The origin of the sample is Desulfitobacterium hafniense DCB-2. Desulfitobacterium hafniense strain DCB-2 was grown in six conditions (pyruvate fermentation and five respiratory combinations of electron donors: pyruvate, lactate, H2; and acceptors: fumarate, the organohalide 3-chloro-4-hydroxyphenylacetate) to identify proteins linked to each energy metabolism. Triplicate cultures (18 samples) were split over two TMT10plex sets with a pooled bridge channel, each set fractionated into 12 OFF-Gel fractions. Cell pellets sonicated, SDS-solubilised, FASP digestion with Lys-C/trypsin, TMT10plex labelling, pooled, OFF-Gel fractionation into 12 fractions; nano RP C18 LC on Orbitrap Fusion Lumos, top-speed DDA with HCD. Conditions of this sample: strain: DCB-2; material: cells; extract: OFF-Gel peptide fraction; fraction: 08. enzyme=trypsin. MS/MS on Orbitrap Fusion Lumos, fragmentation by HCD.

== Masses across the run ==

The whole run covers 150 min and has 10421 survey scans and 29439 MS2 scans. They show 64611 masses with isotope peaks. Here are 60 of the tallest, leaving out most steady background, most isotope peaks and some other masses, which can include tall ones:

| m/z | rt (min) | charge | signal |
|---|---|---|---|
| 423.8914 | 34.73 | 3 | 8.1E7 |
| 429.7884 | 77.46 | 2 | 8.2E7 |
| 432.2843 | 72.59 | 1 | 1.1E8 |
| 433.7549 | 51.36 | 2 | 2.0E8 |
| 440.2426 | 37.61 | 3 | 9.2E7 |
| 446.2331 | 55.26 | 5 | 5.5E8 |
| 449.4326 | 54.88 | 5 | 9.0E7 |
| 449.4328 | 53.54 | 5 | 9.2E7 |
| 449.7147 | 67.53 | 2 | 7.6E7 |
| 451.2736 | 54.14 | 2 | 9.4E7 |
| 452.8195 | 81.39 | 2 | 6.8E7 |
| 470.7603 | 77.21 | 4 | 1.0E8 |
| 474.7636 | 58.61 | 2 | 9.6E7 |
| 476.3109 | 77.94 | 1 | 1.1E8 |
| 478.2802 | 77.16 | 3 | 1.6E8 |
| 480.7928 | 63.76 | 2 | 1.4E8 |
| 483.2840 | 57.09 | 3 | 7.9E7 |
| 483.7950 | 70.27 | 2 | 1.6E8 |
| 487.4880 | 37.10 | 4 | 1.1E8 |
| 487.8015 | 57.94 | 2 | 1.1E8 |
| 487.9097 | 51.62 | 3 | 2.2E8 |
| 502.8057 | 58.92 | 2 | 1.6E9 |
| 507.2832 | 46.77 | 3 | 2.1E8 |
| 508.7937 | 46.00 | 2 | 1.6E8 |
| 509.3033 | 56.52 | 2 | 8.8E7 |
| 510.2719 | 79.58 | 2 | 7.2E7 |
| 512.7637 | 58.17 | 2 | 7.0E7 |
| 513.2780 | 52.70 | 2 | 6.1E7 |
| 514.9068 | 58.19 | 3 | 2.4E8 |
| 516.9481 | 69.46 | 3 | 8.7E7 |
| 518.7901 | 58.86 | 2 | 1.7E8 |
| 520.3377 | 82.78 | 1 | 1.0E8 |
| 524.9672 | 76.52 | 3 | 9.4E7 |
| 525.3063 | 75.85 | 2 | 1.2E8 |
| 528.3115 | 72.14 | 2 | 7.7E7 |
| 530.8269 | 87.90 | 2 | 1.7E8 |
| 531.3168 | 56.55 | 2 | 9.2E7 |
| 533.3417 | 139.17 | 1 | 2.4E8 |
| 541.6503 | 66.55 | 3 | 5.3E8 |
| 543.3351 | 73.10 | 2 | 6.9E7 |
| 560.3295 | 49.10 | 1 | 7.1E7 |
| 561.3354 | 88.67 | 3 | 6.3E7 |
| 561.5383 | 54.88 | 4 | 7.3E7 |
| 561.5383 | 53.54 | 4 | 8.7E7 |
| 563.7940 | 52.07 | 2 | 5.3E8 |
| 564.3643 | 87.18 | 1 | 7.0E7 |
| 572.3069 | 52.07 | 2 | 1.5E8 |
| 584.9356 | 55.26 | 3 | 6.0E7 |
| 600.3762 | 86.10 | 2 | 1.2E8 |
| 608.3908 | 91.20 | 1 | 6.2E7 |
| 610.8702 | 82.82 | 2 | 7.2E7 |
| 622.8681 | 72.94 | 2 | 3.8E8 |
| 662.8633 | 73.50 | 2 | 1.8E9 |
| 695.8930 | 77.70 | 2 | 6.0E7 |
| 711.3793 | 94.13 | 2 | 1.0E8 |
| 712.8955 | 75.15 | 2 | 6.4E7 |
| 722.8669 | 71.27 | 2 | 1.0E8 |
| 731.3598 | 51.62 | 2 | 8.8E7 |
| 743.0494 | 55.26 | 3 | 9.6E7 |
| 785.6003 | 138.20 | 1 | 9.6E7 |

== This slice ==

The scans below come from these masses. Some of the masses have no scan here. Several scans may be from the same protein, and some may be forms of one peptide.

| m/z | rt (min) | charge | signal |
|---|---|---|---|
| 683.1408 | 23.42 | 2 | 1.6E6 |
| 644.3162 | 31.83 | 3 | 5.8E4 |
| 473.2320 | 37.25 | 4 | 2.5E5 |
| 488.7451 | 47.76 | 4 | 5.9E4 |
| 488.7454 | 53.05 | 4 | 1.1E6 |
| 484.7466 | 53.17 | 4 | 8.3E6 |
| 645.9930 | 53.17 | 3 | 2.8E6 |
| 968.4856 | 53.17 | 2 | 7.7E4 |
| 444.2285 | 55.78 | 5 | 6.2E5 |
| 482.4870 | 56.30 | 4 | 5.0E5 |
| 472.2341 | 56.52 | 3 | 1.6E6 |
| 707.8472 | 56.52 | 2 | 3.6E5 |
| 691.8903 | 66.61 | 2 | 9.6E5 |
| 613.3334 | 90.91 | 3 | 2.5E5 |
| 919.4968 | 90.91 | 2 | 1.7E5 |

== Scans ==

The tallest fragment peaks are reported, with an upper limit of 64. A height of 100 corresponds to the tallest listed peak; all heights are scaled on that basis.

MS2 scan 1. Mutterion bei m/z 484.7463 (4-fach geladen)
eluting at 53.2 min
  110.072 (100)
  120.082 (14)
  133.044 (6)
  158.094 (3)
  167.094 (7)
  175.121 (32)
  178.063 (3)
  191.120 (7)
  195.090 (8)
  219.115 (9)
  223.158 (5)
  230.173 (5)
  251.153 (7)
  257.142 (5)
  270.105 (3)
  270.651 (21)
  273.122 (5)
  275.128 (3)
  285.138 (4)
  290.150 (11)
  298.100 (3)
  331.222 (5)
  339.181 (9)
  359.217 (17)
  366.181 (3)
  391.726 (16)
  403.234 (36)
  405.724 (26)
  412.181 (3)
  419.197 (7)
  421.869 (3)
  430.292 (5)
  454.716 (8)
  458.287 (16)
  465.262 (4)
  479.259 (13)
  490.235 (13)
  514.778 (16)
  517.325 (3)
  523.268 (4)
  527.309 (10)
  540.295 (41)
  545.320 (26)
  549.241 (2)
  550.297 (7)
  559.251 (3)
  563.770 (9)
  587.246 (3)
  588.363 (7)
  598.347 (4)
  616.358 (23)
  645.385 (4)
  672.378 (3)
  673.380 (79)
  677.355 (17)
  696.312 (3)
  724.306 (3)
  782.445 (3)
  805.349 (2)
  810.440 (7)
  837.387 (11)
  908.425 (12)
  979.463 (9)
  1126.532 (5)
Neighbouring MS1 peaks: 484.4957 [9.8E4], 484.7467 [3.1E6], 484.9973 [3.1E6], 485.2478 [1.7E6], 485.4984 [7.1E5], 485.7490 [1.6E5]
Proposed peptide: (+229.16)-EVSAGHFAAC(+57.02)HHLDR (confidence 99%)
Protein: Oligopeptide/dipeptide ABC transporter, ATPase subunit (Dhaf_3017, B8FZX9)
Ions assigned:
H immonium: 110.072
F immonium: 120.082
C(cam) immonium: 133.044
y1-NH3+: 158.094
internal GH-CO: 167.094
y1+: 175.121
internal FA-CO: 191.120
internal GH: 195.090
internal FA: 219.115
internal HL-CO: 223.158
intact tag: 230.173
internal HL: 251.153
internal HF-CO: 257.142
internal C(+57.02)H-CO: 270.105
y4++: 270.651
y2-NH3+: 273.122
internal HH: 275.128
internal HF: 285.138
y2+: 290.150
internal C(+57.02)H: 298.100
a1+: 331.222
y5++: 339.181
b1+: 359.217
internal HLD: 366.181
y3+: 403.234
b6++: 405.724
y6++: 419.197
y10+++: 421.869
a2+: 430.292
y7++: 454.716
b2+: 458.287
b7++: 479.259
y8++: 490.235
b8++: 514.778
a3+: 517.325
y4-NH3+: 523.268
b3-H2O+: 527.309
y4+: 540.295
b3+: 545.320
b9++: 550.297
y9++: 563.770
a4+: 588.363
b4-H2O+: 598.347
b4+: 616.358
a5+: 645.385
b5+: 673.380
y5+: 677.355
a6+: 782.445
b6+: 810.440
y6+: 837.387
y7+: 908.425
y8+: 979.463
y9+: 1126.532

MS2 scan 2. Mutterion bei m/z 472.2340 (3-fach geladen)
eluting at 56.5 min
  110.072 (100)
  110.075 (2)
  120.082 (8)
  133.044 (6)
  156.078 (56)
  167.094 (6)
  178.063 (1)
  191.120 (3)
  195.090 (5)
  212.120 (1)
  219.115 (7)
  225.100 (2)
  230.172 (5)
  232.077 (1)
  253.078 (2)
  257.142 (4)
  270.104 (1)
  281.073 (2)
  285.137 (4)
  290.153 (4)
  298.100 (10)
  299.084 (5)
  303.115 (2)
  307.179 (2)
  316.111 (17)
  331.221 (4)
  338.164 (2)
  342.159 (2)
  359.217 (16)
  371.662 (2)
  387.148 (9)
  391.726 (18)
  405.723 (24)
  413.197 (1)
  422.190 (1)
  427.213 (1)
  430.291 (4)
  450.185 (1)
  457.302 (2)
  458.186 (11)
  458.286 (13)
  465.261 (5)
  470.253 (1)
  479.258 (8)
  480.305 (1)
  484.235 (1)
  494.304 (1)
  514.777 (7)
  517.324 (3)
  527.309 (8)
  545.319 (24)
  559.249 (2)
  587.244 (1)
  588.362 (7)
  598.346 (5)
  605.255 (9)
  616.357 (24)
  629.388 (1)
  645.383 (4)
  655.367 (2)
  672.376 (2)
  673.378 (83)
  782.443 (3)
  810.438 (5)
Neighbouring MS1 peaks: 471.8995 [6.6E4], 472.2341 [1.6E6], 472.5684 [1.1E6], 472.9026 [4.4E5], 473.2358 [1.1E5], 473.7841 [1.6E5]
Against scan 1, the neutral mass is about 521.28 Da lighter. The peaks in common include that scan's b2+, b3+, b4+, b5+, b6+, b6++, b7++ and b8++. Moved by the same mass: scan 1's y5+ to 156.078 (y1+ here), y6+ to 316.111 (y2+ here), y7+ to 387.148 (y3+ here), y8+ to 458.186 (y4+ here), y9+ to 605.255 (y5+ here).
Proposed peptide: (+229.16)-EVSAGHFAAC(+57.02)H (confidence 99%)
Protein: Oligopeptide/dipeptide ABC transporter, ATPase subunit (Dhaf_3017, B8FZX9)
Ions assigned:
H immonium: 110.072
F immonium: 120.082
C(cam) immonium: 133.044
y1+: 156.078
internal GH-CO: 167.094
internal FA-CO: 191.120
internal GH: 195.090
internal FA: 219.115
intact tag: 230.172
internal AC(+57.02): 232.077
internal HF-CO: 257.142
internal HF: 285.137
internal FAA: 290.153
y2-H2O+: 298.100
internal AAC(+57.02): 303.115
y2+: 316.111
a1+: 331.221
internal GHF: 342.159
b1+: 359.217
y6++: 371.662
y3+: 387.148
b6++: 405.723
internal AGHF: 413.197
internal HFAA: 427.213
a2+: 430.291
internal FAAC(+57.02): 450.185
y4+: 458.186
b2+: 458.286
b7-H2O++: 470.253
b7++: 479.258
b8++: 514.777
a3+: 517.324
b3-H2O+: 527.309
b3+: 545.319
a4+: 588.362
b4-H2O+: 598.346
y5+: 605.255
b4+: 616.357
a5+: 645.383
b5-H2O+: 655.367
b5+: 673.378
a6+: 782.443
b6+: 810.438

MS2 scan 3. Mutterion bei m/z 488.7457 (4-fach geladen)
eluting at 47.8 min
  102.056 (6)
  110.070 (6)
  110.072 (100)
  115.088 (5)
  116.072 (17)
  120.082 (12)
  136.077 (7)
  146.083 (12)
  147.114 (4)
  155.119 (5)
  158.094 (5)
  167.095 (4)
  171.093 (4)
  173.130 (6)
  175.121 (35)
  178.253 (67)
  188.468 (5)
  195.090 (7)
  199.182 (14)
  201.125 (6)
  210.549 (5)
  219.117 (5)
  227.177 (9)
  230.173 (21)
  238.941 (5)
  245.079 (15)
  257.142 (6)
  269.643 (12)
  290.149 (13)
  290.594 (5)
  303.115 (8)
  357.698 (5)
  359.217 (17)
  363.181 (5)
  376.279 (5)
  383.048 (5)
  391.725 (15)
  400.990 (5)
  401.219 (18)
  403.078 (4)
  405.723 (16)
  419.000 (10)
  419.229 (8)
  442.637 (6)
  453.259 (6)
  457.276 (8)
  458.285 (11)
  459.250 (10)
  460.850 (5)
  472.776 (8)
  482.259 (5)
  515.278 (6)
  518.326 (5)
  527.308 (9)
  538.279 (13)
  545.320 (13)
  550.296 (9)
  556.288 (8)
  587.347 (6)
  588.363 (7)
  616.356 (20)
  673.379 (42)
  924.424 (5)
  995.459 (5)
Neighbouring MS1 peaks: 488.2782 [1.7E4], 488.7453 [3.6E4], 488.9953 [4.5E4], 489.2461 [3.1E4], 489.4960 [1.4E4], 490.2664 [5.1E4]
Relative to scan 1, the neutral mass is about 16.00 Da heavier. Shared peaks include scan 1's b2+, b3+, b4+, b5+, b6++, b9++, y1+ and y2+. Moved by the same mass: that scan's y4+ to 556.288, y7+ to 924.424, y8+ to 995.459.
Proposed peptide: (+229.16)-EVSAGHFAAC(+57.02)HH(+15.99)LDR (confidence 50%)
Protein: Oligopeptide/dipeptide ABC transporter, ATPase subunit (Dhaf_3017, B8FZX9), if the peptide is right
Ions assigned:
E immonium: 102.056
H immonium: 110.072
F immonium: 120.082
y1-NH3+: 158.094
internal GH-CO: 167.095
y1+: 175.121
internal GH: 195.090
internal FA: 219.117
intact tag: 230.173
y4-H2O++: 269.643
y2+: 290.149
internal AAC(+57.02): 303.115
b1+: 359.217
b6++: 405.723
b2+: 458.285
b3-H2O+: 527.308
y4-H2O+: 538.279
b3+: 545.320
b9++: 550.296
y4+: 556.288
a4+: 588.363
b4+: 616.356
b5+: 673.379
y7+: 924.424
y8+: 995.459

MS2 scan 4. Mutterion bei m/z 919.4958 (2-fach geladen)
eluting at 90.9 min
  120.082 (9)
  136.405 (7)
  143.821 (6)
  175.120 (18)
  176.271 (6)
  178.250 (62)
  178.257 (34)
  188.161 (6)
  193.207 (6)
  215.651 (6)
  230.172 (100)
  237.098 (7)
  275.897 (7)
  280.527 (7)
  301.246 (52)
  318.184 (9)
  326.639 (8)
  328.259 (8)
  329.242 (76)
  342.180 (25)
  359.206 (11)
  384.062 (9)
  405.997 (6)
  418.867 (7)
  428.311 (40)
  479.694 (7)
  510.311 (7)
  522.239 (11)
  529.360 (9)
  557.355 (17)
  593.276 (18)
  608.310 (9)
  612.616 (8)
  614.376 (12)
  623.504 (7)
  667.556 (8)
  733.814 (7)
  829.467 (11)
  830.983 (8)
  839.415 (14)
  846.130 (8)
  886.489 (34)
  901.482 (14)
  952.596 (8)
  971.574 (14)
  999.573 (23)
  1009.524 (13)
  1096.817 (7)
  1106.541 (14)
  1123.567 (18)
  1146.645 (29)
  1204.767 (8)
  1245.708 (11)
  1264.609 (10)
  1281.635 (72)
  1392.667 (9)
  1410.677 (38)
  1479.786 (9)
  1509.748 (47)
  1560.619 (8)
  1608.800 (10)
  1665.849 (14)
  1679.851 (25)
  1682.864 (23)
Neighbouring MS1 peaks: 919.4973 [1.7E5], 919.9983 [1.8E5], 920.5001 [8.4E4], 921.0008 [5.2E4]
Proposed peptide: (+229.16)-VVEGTNGLFVAM(+31.99)PSR (confidence 90%)
Protein: Putative septation protein SpoVG (spoVG, B8FY54)
Ions assigned:
F immonium: 120.082
y1+: 175.120
intact tag: 230.172
a1+: 301.246
internal GLF: 318.184
b1+: 329.242
y3-NH3+: 342.180
y3+: 359.206
b2+: 428.311
y4+: 522.239
a3+: 529.360
b3+: 557.355
y5+: 593.276
b4+: 614.376
b6+: 829.467
y7+: 839.415
b7+: 886.489
a8+: 971.574
b8+: 999.573
y9+: 1009.524
y10-NH3+: 1106.541
y10+: 1123.567
b9+: 1146.645
b10+: 1245.708
y12-NH3+: 1264.609
y12+: 1281.635
y13-H2O+: 1392.667
y13+: 1410.677
b12+: 1479.786
y14+: 1509.748

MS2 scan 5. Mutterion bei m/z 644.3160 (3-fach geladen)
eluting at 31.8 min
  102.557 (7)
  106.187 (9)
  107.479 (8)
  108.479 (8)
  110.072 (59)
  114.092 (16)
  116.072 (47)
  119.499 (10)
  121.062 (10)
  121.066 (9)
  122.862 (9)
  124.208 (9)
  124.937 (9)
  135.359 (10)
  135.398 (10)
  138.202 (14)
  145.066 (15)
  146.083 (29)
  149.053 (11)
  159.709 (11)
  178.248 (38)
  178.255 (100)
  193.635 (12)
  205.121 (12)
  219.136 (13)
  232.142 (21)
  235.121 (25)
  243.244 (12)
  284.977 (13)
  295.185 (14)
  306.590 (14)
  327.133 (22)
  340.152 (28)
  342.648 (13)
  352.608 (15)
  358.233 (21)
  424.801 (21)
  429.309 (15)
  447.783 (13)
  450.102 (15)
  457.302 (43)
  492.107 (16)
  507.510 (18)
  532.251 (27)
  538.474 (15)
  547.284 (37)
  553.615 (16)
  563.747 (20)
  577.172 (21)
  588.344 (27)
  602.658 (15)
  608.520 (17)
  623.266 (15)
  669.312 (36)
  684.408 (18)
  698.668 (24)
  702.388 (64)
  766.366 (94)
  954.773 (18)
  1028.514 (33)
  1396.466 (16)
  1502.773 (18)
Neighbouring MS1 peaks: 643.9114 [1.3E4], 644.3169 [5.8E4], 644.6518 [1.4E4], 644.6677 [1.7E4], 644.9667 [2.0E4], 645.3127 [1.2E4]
Proposed peptide: (+229.16)-GAVMNPNDHPHGGGEGR (confidence 99%)
Protein: Large ribosomal subunit protein uL2 (rplB, B8G1W9)
Ions assigned:
H immonium: 110.072
y2+: 232.142
internal PND: 327.133
b2+: 358.233
a3+: 429.309
b3+: 457.302
y6+: 532.251
b4+: 588.344
y7+: 669.312
b5+: 702.388
y8+: 766.366
b8+: 1028.514

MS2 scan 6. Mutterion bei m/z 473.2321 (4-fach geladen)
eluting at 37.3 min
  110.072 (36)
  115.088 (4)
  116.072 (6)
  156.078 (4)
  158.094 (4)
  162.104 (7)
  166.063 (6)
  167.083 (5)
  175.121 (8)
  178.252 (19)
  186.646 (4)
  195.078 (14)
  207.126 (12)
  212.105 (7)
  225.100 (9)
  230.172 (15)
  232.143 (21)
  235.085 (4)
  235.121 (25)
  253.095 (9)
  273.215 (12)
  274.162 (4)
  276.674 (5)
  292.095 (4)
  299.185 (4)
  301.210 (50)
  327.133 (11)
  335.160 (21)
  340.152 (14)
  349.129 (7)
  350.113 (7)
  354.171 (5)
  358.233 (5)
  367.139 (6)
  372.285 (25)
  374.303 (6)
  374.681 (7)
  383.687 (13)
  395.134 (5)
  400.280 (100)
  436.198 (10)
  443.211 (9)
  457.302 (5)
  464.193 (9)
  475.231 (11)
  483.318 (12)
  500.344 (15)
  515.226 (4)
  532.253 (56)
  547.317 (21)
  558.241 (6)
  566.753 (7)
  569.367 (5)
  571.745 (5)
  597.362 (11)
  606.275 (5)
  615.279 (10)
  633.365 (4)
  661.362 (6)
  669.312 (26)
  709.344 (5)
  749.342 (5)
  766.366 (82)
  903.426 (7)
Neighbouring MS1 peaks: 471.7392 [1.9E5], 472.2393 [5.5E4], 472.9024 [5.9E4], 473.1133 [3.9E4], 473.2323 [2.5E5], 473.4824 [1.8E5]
Against scan 5, this peptide measures about 41.03 Da lighter. The peaks in common include that scan's y2+, y6+, y7+ and y8+. Shifted by that mass: scan 5's b4+ to 547.317 (b3+ here), b5+ to 661.362 (b4+ here).
Proposed peptide: (+229.16)-AVM(+15.99)NPNDHPHGGGEGR (confidence 99%)
Protein: Large ribosomal subunit protein uL2 (rplB, B8G1W9)
Ions assigned:
H immonium: 110.072
y1-NH3+: 158.094
y1+: 175.121
internal HP-CO: 207.126
internal NP: 212.105
internal DH-CO: 225.100
intact tag: 230.172
y2+: 232.143
internal HP: 235.121
internal DH: 253.095
a1+: 273.215
b1+: 301.210
internal PND: 327.133
y7++: 335.160
y10+++: 340.152
internal NDH: 367.139
a2+: 372.285
y8-H2O++: 374.681
y8++: 383.687
b2+: 400.280
y9-H2O++: 443.211
internal PNDH: 464.193
y5+: 475.231
b3-CH4SO+: 483.318
y6-NH3+: 515.226
y6+: 532.253
b3+: 547.317
y11-NH3++: 558.241
y11++: 566.753
b4-CH4SO+: 597.362
y12-H2O++: 606.275
y12++: 615.279
a4+: 633.365
b4+: 661.362
y7+: 669.312
y8-NH3+: 749.342
y8+: 766.366
y9+: 903.426

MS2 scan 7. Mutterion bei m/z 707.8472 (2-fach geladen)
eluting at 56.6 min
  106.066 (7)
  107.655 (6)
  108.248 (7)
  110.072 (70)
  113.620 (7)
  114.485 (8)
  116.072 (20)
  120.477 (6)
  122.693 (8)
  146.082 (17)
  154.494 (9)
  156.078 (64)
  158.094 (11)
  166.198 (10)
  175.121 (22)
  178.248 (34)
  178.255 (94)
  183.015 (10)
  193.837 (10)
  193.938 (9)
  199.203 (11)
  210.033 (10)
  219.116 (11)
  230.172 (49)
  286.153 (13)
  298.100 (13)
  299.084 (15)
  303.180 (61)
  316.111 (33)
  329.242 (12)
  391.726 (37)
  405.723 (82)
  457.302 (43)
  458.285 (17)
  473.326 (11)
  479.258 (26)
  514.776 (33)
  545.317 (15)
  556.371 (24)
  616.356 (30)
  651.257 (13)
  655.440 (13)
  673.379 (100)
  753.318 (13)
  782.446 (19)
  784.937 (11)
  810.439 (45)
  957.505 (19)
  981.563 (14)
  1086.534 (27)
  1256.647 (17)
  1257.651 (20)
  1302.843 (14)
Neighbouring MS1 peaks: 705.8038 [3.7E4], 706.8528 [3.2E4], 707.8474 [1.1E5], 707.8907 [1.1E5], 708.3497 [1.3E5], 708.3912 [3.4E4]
Same neutral mass as scan 2, at another charge and at about the same time. The peaks in common include scan 2's b4+, b5+, b6+, b6++, b7++, b8++, y1+ and y2+.
Proposed peptide: (+229.16)-EVSAGHFAAC(+57.02)H (confidence 85%) or (+229.16)-VESAGHFAAC(+57.02)H (confidence 10%)
The peaks leave doubt about the order of one residue pair.
Protein: Oligopeptide/dipeptide ABC transporter, ATPase subunit (Dhaf_3017, B8FZX9)
Ions assigned for the leading candidate:
H immonium: 110.072
y1+: 156.078
internal FA: 219.116
intact tag: 230.172
y2-H2O+: 298.100
y2+: 316.111
b6++: 405.723
b2+: 458.285
b7++: 479.258
b8++: 514.776
b3+: 545.317
b4+: 616.356
b5+: 673.379
a6+: 782.446
b6+: 810.439
b7+: 957.505

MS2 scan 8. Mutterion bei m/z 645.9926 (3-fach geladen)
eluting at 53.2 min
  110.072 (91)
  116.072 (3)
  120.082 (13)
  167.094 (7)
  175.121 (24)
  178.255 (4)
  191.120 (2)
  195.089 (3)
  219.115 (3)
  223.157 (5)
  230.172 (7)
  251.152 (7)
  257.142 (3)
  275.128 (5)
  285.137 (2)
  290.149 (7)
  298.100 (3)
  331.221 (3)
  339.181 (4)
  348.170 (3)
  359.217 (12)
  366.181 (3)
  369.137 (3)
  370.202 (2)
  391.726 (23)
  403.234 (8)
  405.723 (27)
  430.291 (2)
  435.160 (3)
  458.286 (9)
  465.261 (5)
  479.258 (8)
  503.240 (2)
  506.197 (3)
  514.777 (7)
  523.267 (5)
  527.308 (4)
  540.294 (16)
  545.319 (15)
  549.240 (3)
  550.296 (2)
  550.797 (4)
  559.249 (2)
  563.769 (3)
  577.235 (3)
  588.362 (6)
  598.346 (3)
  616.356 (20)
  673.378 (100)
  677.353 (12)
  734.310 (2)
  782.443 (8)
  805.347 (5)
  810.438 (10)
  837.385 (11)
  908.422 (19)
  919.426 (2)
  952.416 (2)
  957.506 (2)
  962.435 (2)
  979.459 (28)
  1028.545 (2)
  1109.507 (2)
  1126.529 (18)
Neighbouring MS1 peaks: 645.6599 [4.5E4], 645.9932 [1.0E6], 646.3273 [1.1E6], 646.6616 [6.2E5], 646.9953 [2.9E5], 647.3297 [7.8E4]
The same neutral mass as scan 1, in a different charge state and at about the same time. Shared peaks include scan 1's y4+, y5+, y5++, y6+, y7+, y8+, y9+ and y9++.
Proposed peptide: (+229.16)-EVSAGHFAAC(+57.02)HHLDR (confidence 99%)
Protein: Oligopeptide/dipeptide ABC transporter, ATPase subunit (Dhaf_3017, B8FZX9)
Ions assigned:
H immonium: 110.072
F immonium: 120.082
internal GH-CO: 167.094
y1+: 175.121
internal FA-CO: 191.120
internal GH: 195.089
internal FA: 219.115
internal HL-CO: 223.157
intact tag: 230.172
internal HL: 251.152
internal HF-CO: 257.142
internal HH: 275.128
internal HF: 285.137
y2+: 290.149
internal C(+57.02)H: 298.100
a1+: 331.221
y5++: 339.181
b1+: 359.217
internal HLD: 366.181
internal AC(+57.02)H: 369.137
y3+: 403.234
b6++: 405.723
a2+: 430.291
internal C(+57.02)HH: 435.160
b2+: 458.286
b7++: 479.258
internal HHLD: 503.240
internal AC(+57.02)HH: 506.197
b8++: 514.777
y4-NH3+: 523.267
b3-H2O+: 527.308
y4+: 540.294
b3+: 545.319
b9++: 550.296
y9++: 563.769
a4+: 588.362
b4-H2O+: 598.346
b4+: 616.356
b5+: 673.378
y5+: 677.353
a6+: 782.443
b6+: 810.438
y6+: 837.385
y7+: 908.422
b7+: 957.506
y8-NH3+: 962.435
y8+: 979.459
b8+: 1028.545
y9-NH3+: 1109.507
y9+: 1126.529

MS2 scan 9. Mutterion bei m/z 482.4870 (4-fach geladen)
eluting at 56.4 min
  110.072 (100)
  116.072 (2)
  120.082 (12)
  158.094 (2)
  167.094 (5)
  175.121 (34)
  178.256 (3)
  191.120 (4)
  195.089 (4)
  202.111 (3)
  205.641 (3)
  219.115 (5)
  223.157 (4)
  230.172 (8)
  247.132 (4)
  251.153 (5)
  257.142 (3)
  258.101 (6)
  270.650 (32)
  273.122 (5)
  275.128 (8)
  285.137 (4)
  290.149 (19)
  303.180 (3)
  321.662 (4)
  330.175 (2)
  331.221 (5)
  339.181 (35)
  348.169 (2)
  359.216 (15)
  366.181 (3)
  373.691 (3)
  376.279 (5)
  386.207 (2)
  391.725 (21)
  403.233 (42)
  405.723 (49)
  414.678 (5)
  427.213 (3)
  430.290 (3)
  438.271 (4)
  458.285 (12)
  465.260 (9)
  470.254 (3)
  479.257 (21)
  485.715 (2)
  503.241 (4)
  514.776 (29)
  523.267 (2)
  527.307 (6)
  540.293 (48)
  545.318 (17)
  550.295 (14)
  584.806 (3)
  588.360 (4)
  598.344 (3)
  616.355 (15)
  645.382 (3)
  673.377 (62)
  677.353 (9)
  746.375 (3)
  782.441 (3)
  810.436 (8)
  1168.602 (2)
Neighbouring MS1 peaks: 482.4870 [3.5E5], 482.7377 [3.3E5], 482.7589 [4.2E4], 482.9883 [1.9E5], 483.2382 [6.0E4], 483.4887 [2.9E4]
Relative to scan 8, the neutral mass is about 9.04 Da lighter. Shared peaks include that scan's b8++, b9++, y1+, y2+, y3+, y4+, y5+ and y5++.
Proposed peptide: (+229.16)-EVSAGHFAAC(+47.98)HHLDR (confidence 90%)
Protein: Oligopeptide/dipeptide ABC transporter, ATPase subunit (Dhaf_3017, B8FZX9)
Ions assigned:
H immonium: 110.072
F immonium: 120.082
y1-NH3+: 158.094
internal GH-CO: 167.094
y1+: 175.121
internal FA-CO: 191.120
internal GH: 195.089
internal FA: 219.115
internal HL-CO: 223.157
intact tag: 230.172
internal HH-CO: 247.132
internal HL: 251.153
internal HF-CO: 257.142
y4++: 270.650
y2-NH3+: 273.122
internal HH: 275.128
internal HF: 285.137
y2+: 290.149
y5-H2O++: 330.175
a1+: 331.221
y5++: 339.181
b1+: 359.216
internal HLD: 366.181
y3-NH3+: 386.207
y3+: 403.233
b6++: 405.723
y6++: 414.678
internal HFAA: 427.213
a2+: 430.290
b2+: 458.285
b7-H2O++: 470.254
b7++: 479.257
y8++: 485.715
internal HHLD: 503.241
b8++: 514.776
y4-NH3+: 523.267
b3-H2O+: 527.307
y4+: 540.293
b3+: 545.318
b9++: 550.295
a4+: 588.360
b4-H2O+: 598.344
b4+: 616.355
a5+: 645.382
b5+: 673.377
y5+: 677.353
a6+: 782.441
b6+: 810.436

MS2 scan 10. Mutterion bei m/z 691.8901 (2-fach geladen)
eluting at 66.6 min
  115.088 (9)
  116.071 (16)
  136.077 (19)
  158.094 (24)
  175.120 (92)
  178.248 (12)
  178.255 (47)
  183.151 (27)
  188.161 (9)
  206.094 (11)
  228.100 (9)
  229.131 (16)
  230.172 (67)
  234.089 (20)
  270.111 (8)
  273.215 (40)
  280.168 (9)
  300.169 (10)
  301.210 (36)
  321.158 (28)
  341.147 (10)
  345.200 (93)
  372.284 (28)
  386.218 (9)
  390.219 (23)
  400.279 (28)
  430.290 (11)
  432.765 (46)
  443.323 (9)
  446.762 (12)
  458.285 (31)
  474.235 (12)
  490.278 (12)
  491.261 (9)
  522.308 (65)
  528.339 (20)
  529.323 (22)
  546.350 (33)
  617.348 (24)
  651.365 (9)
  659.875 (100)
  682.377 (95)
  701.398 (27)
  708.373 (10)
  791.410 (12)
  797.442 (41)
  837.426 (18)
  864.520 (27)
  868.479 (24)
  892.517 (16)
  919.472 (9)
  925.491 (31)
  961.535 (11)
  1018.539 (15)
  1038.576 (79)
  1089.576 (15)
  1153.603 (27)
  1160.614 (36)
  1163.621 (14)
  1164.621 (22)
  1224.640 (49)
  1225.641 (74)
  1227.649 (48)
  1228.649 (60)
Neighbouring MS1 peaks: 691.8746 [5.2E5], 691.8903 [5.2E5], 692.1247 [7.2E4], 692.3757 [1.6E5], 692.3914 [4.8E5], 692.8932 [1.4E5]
Proposed peptide: (+229.16)-DIAH(+15.99)PISSAAR (confidence 90%)
Protein: Putative septation protein SpoVG (spoVG, B8FY54)
Ions assigned:
y1-NH3+: 158.094
y1+: 175.120
y2-NH3+: 229.131
intact tag: 230.172
y3-NH3+: 300.169
b1+: 345.200
y4-H2O+: 386.218
b5++: 390.219
a2+: 430.290
b6++: 446.762
b2+: 458.285
y5-NH3+: 474.235
b7++: 490.278
y5+: 491.261
b3+: 529.323
b4+: 682.377
y7+: 701.398
y8-NH3+: 837.426
a6+: 864.520
b6+: 892.517
y9+: 925.491
b7-H2O+: 961.535
y10+: 1038.576

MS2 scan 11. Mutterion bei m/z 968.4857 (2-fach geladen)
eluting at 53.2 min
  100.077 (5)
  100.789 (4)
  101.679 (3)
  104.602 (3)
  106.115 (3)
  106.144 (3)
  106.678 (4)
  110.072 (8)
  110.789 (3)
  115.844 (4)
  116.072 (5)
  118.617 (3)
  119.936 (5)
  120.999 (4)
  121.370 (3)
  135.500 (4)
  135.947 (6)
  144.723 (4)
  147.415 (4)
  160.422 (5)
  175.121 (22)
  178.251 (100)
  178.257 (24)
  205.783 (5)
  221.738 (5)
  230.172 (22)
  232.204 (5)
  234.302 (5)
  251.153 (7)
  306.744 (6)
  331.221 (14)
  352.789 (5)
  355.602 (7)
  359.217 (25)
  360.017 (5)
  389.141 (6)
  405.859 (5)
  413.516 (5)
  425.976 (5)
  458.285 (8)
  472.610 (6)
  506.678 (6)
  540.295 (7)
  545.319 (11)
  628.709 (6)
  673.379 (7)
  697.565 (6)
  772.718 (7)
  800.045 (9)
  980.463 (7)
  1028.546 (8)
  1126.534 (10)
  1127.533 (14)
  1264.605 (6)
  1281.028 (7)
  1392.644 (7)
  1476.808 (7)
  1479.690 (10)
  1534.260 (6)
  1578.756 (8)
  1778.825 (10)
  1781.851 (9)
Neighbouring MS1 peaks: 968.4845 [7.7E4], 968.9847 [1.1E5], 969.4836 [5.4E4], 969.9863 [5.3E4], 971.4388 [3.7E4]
Same neutral mass as scan 1, at another charge and at about the same time. Recurring here: that scan's b1+, b2+, b3+, b5+, y1+, y4+ and y9+.
Proposed peptide: (+229.16)-EVSAGHFAAC(+57.02)HHLDR (confidence 99%)
Protein: Oligopeptide/dipeptide ABC transporter, ATPase subunit (Dhaf_3017, B8FZX9)
Ions assigned:
H immonium: 110.072
y1+: 175.121
intact tag: 230.172
a1+: 331.221
b1+: 359.217
b2+: 458.285
y4+: 540.295
b3+: 545.319
b5+: 673.379
b8+: 1028.546
y9+: 1126.534

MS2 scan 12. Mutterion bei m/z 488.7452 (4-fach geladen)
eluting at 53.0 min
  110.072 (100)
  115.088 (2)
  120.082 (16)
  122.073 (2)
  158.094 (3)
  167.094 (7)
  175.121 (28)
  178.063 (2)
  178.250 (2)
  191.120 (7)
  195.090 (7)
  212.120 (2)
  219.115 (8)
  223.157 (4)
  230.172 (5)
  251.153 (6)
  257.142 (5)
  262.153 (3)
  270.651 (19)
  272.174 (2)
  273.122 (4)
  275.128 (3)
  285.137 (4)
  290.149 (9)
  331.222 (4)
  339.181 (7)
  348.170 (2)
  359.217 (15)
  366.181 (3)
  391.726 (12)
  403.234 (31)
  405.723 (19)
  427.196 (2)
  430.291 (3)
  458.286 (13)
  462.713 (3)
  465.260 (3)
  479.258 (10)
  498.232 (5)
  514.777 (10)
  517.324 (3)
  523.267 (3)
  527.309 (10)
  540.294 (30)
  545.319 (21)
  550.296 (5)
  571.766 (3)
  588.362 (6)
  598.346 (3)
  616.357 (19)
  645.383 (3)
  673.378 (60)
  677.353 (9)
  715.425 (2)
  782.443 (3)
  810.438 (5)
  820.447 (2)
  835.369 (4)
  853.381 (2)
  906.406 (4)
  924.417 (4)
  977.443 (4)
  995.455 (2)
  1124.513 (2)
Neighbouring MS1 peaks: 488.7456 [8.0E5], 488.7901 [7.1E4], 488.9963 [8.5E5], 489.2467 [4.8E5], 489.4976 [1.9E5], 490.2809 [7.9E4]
Against scan 11, this peptide measures about 15.99 Da heavier. The peaks in common include that scan's b1+, b2+, b3+, b5+, y1+ and y4+.
Proposed peptide: (+229.16)-EVSAGHFAAC(+57.02)H(+15.99)HLDR (confidence 75%)
Protein: Oligopeptide/dipeptide ABC transporter, ATPase subunit (Dhaf_3017, B8FZX9), if the peptide is right
Ions assigned:
H immonium: 110.072
F immonium: 120.082
y1-NH3+: 158.094
internal GH-CO: 167.094
y1+: 175.121
internal FA-CO: 191.120
internal GH: 195.090
internal FA: 219.115
internal HL-CO: 223.157
intact tag: 230.172
internal HL: 251.153
internal HF-CO: 257.142
y4++: 270.651
y2-NH3+: 273.122
internal HF: 285.137
y2+: 290.149
a1+: 331.222
b1+: 359.217
internal HLD: 366.181
y3+: 403.234
b6++: 405.723
y6++: 427.196
a2+: 430.291
b2+: 458.286
y7++: 462.713
b7++: 479.258
y8++: 498.232
b8++: 514.777
a3+: 517.324
y4-NH3+: 523.267
b3-H2O+: 527.309
y4+: 540.294
b3+: 545.319
b9++: 550.296
y9++: 571.766
a4+: 588.362
b4-H2O+: 598.346
b4+: 616.357
a5+: 645.383
b5+: 673.378
a6+: 782.443
b6+: 810.438
y6-H2O+: 835.369
y6+: 853.381
y7-H2O+: 906.406
y7+: 924.417
y8-H2O+: 977.443
y8+: 995.455
y9-H2O+: 1124.513

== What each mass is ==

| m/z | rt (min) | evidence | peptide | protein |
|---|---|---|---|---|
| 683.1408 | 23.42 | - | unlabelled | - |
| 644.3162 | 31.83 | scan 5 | (+229.16)-GAVMNPNDHPHGGGEGR | rplB |
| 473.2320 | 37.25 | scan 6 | (+229.16)-AVM(+15.99)NPNDHPHGGGEGR | rplB |
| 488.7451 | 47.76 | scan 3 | (+229.16)-EVSAGHFAAC(+57.02)HH(+15.99)LDR (uncertain) | Oligopeptide/dipeptide ABC transporter, ATPase subunit (B8FZX9), if the peptide is right |
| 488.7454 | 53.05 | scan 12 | (+229.16)-EVSAGHFAAC(+57.02)H(+15.99)HLDR (uncertain) | Oligopeptide/dipeptide ABC transporter, ATPase subunit (B8FZX9), if the peptide is right |
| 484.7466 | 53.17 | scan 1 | (+229.16)-EVSAGHFAAC(+57.02)HHLDR | Oligopeptide/dipeptide ABC transporter, ATPase subunit (B8FZX9) |
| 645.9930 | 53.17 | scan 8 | (+229.16)-EVSAGHFAAC(+57.02)HHLDR | Oligopeptide/dipeptide ABC transporter, ATPase subunit (B8FZX9) |
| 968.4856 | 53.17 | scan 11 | (+229.16)-EVSAGHFAAC(+57.02)HHLDR | Oligopeptide/dipeptide ABC transporter, ATPase subunit (B8FZX9) |
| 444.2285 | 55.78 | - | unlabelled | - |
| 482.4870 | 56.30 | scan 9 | (+229.16)-EVSAGHFAAC(+47.98)HHLDR | Oligopeptide/dipeptide ABC transporter, ATPase subunit (B8FZX9) |
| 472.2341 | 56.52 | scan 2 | (+229.16)-EVSAGHFAAC(+57.02)H | Oligopeptide/dipeptide ABC transporter, ATPase subunit (B8FZX9) |
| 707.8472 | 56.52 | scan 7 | (+229.16)-EVSAGHFAAC(+57.02)H | Oligopeptide/dipeptide ABC transporter, ATPase subunit (B8FZX9) |
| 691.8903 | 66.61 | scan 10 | (+229.16)-DIAH(+15.99)PISSAAR | spoVG |
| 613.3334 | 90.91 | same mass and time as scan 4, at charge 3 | (+229.16)-VVEGTNGLFVAM(+31.99)PSR | spoVG |
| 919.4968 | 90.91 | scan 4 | (+229.16)-VVEGTNGLFVAM(+31.99)PSR | spoVG |

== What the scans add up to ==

- Scans 1, 2, 7, 8, 9 and 11: 2 peptides of Oligopeptide/dipeptide ABC transporter, ATPase subunit (Dhaf_3017, B8FZX9). These scans cover residues 310-324 of its 326 residues. Scans 3 and 12 may belong here too.
- Scans 4 and 10: 2 peptides of Putative septation protein SpoVG (spoVG, B8FY54). These scans cover residues 36-50 and 59-69 of its 84 residues.
- Scans 5 and 6: 2 peptides of Large ribosomal subunit protein uL2 (rplB, B8G1W9). These scans cover residues 222-238 of its 276 residues.